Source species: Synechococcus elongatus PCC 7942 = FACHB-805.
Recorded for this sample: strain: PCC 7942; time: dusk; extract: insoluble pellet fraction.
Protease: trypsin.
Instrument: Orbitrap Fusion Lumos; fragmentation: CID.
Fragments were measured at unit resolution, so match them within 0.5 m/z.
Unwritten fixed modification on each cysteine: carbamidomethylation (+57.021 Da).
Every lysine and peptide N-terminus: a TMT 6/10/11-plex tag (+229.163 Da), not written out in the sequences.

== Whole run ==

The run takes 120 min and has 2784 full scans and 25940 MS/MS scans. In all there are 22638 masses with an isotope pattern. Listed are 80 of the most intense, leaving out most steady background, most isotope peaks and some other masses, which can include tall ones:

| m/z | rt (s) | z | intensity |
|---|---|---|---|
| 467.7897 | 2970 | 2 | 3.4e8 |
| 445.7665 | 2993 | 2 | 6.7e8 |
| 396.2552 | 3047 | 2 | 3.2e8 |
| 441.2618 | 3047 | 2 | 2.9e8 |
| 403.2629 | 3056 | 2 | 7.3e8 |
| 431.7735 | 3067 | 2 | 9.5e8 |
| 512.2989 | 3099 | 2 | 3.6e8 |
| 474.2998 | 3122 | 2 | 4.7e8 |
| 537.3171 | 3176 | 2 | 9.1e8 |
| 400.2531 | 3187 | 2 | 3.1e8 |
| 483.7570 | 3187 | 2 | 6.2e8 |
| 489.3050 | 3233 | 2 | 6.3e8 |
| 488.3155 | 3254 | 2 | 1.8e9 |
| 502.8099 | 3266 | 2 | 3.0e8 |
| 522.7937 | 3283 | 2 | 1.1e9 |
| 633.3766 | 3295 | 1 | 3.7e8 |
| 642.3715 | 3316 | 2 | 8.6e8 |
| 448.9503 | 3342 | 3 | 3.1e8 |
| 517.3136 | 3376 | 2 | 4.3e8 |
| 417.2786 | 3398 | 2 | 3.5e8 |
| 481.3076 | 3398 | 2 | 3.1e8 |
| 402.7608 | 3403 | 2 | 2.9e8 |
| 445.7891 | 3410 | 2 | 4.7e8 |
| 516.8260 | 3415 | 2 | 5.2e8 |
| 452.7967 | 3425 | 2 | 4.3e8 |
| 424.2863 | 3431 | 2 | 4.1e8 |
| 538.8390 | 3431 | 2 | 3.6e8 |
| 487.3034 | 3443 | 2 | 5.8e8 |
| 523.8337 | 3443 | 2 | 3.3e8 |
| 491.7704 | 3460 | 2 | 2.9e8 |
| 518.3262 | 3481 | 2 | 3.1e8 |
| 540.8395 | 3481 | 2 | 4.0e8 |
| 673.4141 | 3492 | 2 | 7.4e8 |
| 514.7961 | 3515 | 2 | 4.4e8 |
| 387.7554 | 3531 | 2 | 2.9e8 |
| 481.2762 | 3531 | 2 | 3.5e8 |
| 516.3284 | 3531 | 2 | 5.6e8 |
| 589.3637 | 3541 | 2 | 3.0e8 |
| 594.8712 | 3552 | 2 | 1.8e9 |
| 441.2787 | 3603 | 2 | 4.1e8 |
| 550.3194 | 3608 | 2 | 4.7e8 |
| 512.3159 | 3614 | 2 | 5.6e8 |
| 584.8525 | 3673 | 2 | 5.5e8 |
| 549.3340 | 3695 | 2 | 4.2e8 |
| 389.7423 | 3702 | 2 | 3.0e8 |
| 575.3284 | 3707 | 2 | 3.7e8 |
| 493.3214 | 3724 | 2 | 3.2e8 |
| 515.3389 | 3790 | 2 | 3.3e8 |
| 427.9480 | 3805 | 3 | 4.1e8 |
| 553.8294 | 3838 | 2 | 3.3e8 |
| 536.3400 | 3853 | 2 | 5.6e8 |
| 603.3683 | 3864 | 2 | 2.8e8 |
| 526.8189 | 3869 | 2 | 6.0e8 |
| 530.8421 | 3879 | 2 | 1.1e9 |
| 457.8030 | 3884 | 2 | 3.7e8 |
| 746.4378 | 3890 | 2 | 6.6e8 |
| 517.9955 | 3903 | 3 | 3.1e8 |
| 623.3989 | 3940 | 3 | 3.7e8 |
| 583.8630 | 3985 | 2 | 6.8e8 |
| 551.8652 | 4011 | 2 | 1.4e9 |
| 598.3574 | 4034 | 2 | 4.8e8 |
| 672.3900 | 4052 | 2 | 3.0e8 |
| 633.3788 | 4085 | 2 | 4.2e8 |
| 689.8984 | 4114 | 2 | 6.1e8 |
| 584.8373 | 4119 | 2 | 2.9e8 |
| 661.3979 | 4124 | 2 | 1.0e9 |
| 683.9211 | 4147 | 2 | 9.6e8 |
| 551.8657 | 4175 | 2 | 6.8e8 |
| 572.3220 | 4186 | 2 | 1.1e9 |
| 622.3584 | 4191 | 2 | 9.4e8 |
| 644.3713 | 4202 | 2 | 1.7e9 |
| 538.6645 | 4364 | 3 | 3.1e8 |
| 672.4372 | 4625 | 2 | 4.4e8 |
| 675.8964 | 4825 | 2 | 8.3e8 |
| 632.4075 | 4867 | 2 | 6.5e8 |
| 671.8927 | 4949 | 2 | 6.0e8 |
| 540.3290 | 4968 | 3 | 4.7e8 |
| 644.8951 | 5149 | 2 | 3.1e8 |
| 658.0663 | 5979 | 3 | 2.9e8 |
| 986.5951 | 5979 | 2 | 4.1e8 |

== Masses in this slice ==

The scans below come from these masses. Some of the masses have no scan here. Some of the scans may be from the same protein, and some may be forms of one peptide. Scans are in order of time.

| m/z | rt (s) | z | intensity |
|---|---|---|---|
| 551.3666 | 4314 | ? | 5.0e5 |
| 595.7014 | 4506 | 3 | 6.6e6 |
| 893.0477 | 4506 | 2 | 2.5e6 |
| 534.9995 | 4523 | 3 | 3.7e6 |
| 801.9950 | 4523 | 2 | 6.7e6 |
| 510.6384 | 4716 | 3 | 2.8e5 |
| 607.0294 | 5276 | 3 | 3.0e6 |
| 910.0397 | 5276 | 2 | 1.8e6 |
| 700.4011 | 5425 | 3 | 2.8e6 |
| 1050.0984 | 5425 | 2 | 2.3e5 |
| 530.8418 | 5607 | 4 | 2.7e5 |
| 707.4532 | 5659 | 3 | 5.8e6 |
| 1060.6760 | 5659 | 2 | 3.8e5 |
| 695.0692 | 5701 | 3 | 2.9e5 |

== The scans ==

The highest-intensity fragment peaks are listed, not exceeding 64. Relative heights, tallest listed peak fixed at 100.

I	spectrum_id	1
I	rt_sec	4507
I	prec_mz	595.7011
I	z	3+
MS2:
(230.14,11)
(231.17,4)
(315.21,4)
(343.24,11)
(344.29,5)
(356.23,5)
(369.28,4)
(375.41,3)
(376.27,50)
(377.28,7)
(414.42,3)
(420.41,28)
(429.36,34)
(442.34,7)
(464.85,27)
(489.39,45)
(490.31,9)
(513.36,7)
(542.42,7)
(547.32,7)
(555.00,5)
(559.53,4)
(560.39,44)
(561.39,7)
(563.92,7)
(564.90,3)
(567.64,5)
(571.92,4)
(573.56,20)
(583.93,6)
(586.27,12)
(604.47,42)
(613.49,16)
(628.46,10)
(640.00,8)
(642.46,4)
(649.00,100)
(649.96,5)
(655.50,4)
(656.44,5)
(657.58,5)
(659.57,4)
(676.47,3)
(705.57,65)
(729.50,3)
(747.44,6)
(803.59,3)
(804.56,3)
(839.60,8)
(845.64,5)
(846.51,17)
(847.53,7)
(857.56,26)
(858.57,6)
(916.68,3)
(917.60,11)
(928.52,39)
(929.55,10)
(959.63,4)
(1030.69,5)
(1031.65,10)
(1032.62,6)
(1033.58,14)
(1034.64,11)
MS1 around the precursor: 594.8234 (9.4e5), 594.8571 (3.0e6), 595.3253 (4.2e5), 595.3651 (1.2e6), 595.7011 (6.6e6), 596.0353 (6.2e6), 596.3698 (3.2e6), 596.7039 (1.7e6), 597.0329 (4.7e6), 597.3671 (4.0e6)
Rank 1: DLGLTQAPTVALK
Estimated confidence: almost certain
Protein: Anthranilate phosphoribosyltransferase (trpD, Q31LB6)
Peak annotations:
376.27	y1
377.28	y1+i
420.41	b6-H2O^2 or y6-H2O^2
429.36	b6^2 or y6^2
464.85	y7^2 or b7^2
489.39	y2
490.31	y2+i
513.36	b8^2
542.42	y3-H2O
560.39	y3
561.39	y3+i
563.92	b9^2
604.47	b10-H2O^2
613.49	b10^2
628.46	b4
642.46	y4-NH3
649.00	b11^2
659.57	y4
705.57	b12^2
729.50	b5
857.56	y6 or b6
928.52	b7 or y7

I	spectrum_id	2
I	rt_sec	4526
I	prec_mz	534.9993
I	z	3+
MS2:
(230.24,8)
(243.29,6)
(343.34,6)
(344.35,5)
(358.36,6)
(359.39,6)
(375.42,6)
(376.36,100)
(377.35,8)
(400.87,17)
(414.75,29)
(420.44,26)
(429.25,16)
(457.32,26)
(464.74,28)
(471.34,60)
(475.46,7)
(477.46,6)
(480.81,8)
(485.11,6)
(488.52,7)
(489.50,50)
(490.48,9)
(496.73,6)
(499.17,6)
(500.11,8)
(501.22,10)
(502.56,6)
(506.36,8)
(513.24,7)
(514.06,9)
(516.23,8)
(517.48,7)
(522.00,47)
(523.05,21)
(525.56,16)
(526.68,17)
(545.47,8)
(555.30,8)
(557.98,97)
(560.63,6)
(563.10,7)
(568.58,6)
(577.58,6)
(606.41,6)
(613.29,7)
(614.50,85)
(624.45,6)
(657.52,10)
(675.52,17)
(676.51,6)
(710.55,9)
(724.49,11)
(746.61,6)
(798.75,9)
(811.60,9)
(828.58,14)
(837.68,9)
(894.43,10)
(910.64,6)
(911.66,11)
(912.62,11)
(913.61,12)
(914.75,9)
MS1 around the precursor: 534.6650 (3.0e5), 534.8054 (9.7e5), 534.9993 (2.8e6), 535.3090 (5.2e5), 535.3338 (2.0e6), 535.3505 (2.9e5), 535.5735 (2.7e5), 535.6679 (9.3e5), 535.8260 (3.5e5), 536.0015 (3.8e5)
Rank 1: LSQVTVADALK
Estimated confidence: almost certain
Protein: 1-deoxy-D-xylulose 5-phosphate reductoisomerase (dxr, Q31N26)
Peak annotations:
343.34	b1
358.36	y1-H2O
376.36	y1
377.35	y1+i
420.44	b6-H2O^2
429.25	b6^2
471.34	y2-H2O
489.50	y2
490.48	y2+i
557.98	b9^2
614.50	b10^2
657.52	b4
675.52	y4
676.51	y4+i
746.61	y5
828.58	y6-NH3
910.64	b7-H2O
911.66	b7-NH3

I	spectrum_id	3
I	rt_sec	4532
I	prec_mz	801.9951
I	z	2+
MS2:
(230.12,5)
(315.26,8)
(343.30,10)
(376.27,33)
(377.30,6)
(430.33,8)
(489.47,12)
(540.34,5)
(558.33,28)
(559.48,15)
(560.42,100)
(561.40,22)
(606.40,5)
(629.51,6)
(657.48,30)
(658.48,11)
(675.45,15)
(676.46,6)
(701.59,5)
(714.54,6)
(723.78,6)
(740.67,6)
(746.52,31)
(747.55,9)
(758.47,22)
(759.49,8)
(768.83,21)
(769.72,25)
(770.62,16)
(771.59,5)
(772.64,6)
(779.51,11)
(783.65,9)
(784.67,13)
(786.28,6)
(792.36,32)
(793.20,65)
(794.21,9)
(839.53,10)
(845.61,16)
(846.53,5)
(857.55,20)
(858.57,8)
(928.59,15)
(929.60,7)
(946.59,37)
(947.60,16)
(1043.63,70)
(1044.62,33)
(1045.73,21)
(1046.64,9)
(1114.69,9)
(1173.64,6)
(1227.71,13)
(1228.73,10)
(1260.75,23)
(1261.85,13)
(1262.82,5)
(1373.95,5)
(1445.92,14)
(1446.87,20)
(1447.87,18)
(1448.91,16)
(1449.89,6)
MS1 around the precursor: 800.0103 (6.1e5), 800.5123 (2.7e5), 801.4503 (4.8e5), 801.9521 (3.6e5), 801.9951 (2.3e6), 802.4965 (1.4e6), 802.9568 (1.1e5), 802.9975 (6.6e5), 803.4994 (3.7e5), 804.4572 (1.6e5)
The same neutral mass as scan 2, at another charge and at about the same time. The peaks in common include that scan's b1, b4, y1, y2, y4 and y5.
Rank 1: LSQVTVADALK
Estimated confidence: almost certain
Protein: 1-deoxy-D-xylulose 5-phosphate reductoisomerase (dxr, Q31N26)
Peak annotations:
315.26	a1
343.30	b1
376.27	y1
377.30	y1+i
430.33	b2
489.47	y2
540.34	b3-H2O
558.33	b3
560.42	y3
561.40	y3+i
629.51	a4
657.48	b4
658.48	b4+i
675.45	y4
676.46	y4+i
746.52	y5
747.55	y5+i
758.47	b5
759.49	b5+i
793.20	parent-H2O^2
839.53	b6-H2O
845.61	y6
846.53	y6+i
857.55	b6
858.57	b6+i
928.59	b7
946.59	y7
947.60	y7+i
1043.63	b8
1044.62	b8+i
1114.69	b9
1173.64	y9
1227.71	b10
1228.73	b10+i
1260.75	y10
1261.85	y10+i

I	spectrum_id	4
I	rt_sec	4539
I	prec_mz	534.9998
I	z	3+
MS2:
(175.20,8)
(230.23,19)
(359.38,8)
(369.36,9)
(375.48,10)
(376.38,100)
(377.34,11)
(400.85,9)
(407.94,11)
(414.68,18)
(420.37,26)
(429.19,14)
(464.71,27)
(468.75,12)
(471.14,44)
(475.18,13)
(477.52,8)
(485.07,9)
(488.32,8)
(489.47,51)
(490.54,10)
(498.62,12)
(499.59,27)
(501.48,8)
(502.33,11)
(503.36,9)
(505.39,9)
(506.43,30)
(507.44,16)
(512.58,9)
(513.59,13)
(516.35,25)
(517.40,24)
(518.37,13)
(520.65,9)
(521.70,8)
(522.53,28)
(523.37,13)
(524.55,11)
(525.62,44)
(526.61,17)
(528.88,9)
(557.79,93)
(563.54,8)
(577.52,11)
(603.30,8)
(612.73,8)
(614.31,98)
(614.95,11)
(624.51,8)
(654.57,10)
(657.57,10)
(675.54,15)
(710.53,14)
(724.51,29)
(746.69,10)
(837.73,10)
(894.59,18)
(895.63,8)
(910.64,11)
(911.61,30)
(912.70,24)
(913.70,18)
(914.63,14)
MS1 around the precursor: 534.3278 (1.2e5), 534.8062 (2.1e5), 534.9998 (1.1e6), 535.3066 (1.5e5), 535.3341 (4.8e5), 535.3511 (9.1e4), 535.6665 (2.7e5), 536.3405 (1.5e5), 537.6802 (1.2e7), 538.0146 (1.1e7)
The same precursor as scan 2 and at about the same time. Recurring here: scan 2's b9^2, b10^2, y1, y2, y4 and y5.
Rank 1: LSQVTVADALK
Estimated confidence: almost certain
Protein: 1-deoxy-D-xylulose 5-phosphate reductoisomerase (dxr, Q31N26)
Peak annotations:
359.38	y1-NH3
376.38	y1
377.34	y1+i
489.47	y2
490.54	y2+i
522.53	b8^2
557.79	b9^2
614.31	b10^2
657.57	b4 or y4-H2O
675.54	y4
746.69	y5

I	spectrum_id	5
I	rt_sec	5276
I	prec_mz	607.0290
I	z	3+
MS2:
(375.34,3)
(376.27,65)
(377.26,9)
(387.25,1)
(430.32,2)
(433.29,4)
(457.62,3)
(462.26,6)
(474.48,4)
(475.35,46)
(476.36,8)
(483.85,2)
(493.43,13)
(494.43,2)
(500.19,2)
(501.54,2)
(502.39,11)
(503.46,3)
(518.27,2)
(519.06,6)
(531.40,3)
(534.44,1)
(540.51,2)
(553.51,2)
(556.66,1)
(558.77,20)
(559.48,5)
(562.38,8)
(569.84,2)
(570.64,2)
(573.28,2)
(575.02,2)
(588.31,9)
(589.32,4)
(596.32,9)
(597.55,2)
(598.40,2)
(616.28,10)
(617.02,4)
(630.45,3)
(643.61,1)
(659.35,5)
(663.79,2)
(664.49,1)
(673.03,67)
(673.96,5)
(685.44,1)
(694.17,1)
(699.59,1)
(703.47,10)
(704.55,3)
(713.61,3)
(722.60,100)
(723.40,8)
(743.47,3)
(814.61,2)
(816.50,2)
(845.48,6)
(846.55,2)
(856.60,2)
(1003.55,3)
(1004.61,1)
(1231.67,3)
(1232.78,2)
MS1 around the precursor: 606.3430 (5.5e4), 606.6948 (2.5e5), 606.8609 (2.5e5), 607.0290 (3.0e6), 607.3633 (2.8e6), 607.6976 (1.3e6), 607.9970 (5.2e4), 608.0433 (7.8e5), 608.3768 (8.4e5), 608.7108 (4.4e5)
Rank 1: LSTQWSALDLVK
Estimated confidence: almost certain
Protein: 1-deoxy-D-xylulose 5-phosphate reductoisomerase (dxr, Q31N26)
Peak annotations:
376.27	y1
377.26	y1+i
475.35	y2
476.36	y2+i
493.43	b7-H2O^2
502.39	b7^2
531.40	b3
558.77	b8^2
588.31	y3
589.32	y3+i
616.28	b9^2
659.35	b4
673.03	b10^2
703.47	y4
704.55	y4+i
722.60	b11^2
816.50	y5
845.48	b5
846.55	b5+i
1003.55	b7
1004.61	b7+i
1231.67	b9
1232.78	b9+i

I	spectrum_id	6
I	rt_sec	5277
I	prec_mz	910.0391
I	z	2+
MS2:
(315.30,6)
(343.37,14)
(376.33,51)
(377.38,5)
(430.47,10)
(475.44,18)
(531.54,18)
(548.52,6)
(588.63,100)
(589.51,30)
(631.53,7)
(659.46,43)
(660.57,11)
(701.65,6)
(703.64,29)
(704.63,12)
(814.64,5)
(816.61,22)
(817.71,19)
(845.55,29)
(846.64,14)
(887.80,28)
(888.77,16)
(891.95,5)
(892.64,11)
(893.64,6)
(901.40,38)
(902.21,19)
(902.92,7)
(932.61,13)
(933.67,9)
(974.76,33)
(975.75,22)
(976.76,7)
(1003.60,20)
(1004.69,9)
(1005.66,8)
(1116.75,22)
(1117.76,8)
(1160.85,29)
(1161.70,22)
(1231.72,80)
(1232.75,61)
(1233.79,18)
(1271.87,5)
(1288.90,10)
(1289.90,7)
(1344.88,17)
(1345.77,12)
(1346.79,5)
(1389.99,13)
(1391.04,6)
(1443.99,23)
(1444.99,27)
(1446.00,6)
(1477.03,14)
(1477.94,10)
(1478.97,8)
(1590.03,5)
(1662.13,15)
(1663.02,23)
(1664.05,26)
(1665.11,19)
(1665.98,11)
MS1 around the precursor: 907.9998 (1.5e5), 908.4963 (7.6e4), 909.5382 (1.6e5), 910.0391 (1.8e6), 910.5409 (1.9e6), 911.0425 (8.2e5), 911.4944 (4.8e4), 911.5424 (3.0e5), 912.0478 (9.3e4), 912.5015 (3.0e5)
Same neutral mass as scan 5, at another charge and at about the same time. Shared peaks include that scan's b5, b7, b9, y1, y2, y3, y4 and y5.
Rank 1: LSTQWSALDLVK
Estimated confidence: almost certain
Protein: 1-deoxy-D-xylulose 5-phosphate reductoisomerase (dxr, Q31N26)
Peak annotations:
315.30	a1
343.37	b1
376.33	y1
377.38	y1+i
430.47	b2
475.44	y2
531.54	b3
588.63	y3
589.51	y3+i
631.53	a4
659.46	b4
660.57	b4+i
703.64	y4
704.63	y4+i
816.61	y5
845.55	b5
846.64	b5+i
887.80	y6
888.77	y6+i
901.40	parent-H2O^2
932.61	b6
933.67	b6+i
974.76	y7
975.75	y7+i
1003.60	b7
1004.69	b7+i
1116.75	b8
1117.76	b8+i
1160.85	y8
1161.70	y8+i
1231.72	b9
1232.75	b9+i
1271.87	y9-NH3
1288.90	y9
1289.90	y9+i
1344.88	b10
1345.77	b10+i
1389.99	y10
1391.04	y10+i
1443.99	b11
1477.03	y11
1477.94	y11+i

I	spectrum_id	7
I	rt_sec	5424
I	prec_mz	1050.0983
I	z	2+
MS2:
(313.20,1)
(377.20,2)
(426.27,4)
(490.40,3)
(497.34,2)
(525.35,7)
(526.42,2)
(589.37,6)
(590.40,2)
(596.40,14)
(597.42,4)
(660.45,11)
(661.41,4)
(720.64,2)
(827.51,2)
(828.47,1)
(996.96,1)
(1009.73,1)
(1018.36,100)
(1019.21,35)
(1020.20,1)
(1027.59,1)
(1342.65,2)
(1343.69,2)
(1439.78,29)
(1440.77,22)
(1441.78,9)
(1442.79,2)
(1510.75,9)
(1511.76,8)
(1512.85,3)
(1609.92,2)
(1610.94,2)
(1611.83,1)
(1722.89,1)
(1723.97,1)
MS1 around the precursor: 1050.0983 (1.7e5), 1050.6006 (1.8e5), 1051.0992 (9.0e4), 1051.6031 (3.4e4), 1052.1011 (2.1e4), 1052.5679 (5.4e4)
Rank 1: M(ox)LVAPPAFAEAQVLLQR
Estimated confidence: almost certain
Protein: Anthranilate phosphoribosyltransferase (trpD, Q31LB6)
Peak annotations:
377.20	b1
490.40	b2
589.37	b3
590.40	b3+i
660.45	b4
661.41	b4+i
720.64	y13^2
827.51	y7
828.47	y7+i
1027.59	y9
1342.65	y12
1343.69	b11
1439.78	y13
1440.77	y13+i
1510.75	y14
1511.76	y14+i
1609.92	y15
1610.94	y15+i

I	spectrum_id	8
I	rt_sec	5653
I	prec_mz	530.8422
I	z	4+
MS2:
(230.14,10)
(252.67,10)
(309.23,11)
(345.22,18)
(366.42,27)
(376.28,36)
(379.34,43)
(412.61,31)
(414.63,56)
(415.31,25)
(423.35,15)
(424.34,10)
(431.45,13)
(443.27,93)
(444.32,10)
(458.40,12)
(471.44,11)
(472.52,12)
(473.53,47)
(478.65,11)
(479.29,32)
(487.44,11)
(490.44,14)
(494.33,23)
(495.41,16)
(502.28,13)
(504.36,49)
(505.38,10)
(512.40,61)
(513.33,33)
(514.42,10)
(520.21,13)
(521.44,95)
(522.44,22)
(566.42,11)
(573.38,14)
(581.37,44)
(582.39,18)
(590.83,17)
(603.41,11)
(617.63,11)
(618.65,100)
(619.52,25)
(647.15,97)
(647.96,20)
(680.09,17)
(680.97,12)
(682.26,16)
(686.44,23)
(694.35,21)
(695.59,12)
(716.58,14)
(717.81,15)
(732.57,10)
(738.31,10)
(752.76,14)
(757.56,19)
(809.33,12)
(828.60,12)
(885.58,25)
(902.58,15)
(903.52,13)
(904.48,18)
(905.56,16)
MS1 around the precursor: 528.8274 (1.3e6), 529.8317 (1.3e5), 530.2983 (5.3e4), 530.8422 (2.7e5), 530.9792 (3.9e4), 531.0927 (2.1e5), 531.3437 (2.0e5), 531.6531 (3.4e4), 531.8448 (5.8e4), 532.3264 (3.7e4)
Rank 1: ETLIAAGPVVLPLLQK
Estimated confidence: almost certain
Protein: 1-deoxy-D-xylulose 5-phosphate reductoisomerase (dxr, Q31N26)
Peak annotations:
376.28	y1
504.36	y2
505.38	y2+i
573.38	b3
590.83	b10^2
618.65	y9^2
647.15	y10^2
686.44	b4
752.76	b13^2
757.56	b5
809.33	b14^2
828.60	b6
885.58	b7

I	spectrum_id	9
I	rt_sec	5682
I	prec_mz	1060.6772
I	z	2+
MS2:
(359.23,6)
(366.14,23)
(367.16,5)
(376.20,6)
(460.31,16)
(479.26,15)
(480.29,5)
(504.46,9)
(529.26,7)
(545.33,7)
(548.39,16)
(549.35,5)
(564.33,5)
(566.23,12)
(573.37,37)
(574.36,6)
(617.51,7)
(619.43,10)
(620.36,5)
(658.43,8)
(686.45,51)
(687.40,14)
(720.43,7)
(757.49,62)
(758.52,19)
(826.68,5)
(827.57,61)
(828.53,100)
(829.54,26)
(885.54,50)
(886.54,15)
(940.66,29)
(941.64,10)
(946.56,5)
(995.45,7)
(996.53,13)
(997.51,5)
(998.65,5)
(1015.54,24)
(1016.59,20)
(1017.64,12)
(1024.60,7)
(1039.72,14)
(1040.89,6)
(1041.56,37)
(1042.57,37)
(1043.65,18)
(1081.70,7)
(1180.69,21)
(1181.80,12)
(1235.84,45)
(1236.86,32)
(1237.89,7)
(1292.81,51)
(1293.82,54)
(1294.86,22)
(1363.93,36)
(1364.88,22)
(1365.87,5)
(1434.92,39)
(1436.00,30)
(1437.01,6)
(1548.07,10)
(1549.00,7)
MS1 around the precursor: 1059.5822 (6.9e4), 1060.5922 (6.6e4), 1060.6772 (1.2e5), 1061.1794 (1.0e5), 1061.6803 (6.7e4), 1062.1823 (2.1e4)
The same neutral mass as scan 8, in a different charge state and at about the same time. Recurring here: scan 8's b3, b4, b5, b6, b7, y1 and y2.
Rank 1: ETLIAAGPVVLPLLQK
Estimated confidence: almost certain
Protein: 1-deoxy-D-xylulose 5-phosphate reductoisomerase (dxr, Q31N26)
Peak annotations:
376.20	y1
460.31	b2
504.46	y2
545.33	a3
573.37	b3
574.36	b3+i
617.51	y3
658.43	a4
686.45	b4
687.40	b4+i
757.49	b5
758.52	b5+i
827.57	y5
828.53	b6
829.54	b6+i
885.54	b7
886.54	b7+i
940.66	y6
941.64	y6+i
1039.72	y7
1040.89	y7+i
1081.70	b9
1180.69	b10
1181.80	b10+i
1235.84	y9
1236.86	y9+i
1292.81	y10
1293.82	b11
1294.86	b11+i
1363.93	y11
1364.88	y11+i
1434.92	y12
1436.00	y12+i
1548.07	y13
1549.00	y13+i

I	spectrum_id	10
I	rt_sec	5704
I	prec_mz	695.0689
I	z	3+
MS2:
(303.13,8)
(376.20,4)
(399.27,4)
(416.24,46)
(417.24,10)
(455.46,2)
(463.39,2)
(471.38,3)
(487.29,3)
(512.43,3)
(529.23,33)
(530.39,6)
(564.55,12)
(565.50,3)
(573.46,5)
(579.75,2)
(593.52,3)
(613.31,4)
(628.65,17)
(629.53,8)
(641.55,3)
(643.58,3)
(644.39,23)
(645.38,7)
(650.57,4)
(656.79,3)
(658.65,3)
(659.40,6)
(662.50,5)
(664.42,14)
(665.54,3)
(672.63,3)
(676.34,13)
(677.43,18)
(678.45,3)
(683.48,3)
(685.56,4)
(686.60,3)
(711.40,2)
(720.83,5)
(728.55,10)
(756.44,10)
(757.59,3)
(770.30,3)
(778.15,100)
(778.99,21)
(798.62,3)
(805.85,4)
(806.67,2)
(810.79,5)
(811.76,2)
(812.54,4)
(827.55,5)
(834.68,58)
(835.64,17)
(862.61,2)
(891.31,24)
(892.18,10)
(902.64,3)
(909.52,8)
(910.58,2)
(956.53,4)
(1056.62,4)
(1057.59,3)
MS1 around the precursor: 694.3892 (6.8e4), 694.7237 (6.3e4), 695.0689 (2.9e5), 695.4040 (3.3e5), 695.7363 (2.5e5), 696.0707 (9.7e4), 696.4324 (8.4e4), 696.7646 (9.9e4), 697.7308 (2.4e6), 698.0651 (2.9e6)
Against scan 7, the neutral mass is about 16.00 Da lighter. Recurring here: scan 7's y7. Shifted by that mass: scan 7's b3 to 573.46, b4 to 644.39.
Rank 1: MLVAPPAFAEAQVLLQR
Estimated confidence: almost certain
Protein: Anthranilate phosphoribosyltransferase (trpD, Q31LB6)
Peak annotations:
303.13	y2
399.27	y3-NH3
416.24	y3
417.24	y3+i
529.23	y4
530.39	y4+i
564.55	b9^2
573.46	b3
628.65	b10^2
644.39	b4
645.38	b4+i
664.42	b11^2
728.55	b12^2
756.44	y6
757.59	y6+i
778.15	b13^2
827.55	y7
834.68	b14^2
891.31	b15^2
909.52	b7
910.58	b7+i
956.53	y8
1056.62	b8
1057.59	b8+i

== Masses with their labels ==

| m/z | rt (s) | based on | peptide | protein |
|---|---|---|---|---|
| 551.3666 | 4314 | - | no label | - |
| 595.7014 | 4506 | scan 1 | DLGLTQAPTVALK | trpD |
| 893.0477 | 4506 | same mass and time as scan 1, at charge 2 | DLGLTQAPTVALK | trpD |
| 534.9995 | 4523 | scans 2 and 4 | LSQVTVADALK | dxr |
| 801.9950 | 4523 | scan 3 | LSQVTVADALK | dxr |
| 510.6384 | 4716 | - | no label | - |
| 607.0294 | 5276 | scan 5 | LSTQWSALDLVK | dxr |
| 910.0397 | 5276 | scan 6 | LSTQWSALDLVK | dxr |
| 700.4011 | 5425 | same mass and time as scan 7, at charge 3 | M(ox)LVAPPAFAEAQVLLQR | trpD |
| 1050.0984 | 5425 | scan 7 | M(ox)LVAPPAFAEAQVLLQR | trpD |
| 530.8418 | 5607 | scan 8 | ETLIAAGPVVLPLLQK | dxr |
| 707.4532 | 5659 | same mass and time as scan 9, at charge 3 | ETLIAAGPVVLPLLQK | dxr |
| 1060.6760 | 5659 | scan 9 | ETLIAAGPVVLPLLQK | dxr |
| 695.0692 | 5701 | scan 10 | MLVAPPAFAEAQVLLQR | trpD |

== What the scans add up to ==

- Scans 1, 7 and 10: 2 peptides of Anthranilate phosphoribosyltransferase (trpD, Q31LB6). These scans cover residues 1-17 and 263-275 of its 348 residues.
- Scans 2, 3, 4, 5, 6, 8 and 9: 3 peptides of 1-deoxy-D-xylulose 5-phosphate reductoisomerase (dxr, Q31N26). These scans cover residues 126-141, 198-208 and 290-301 of its 402 residues.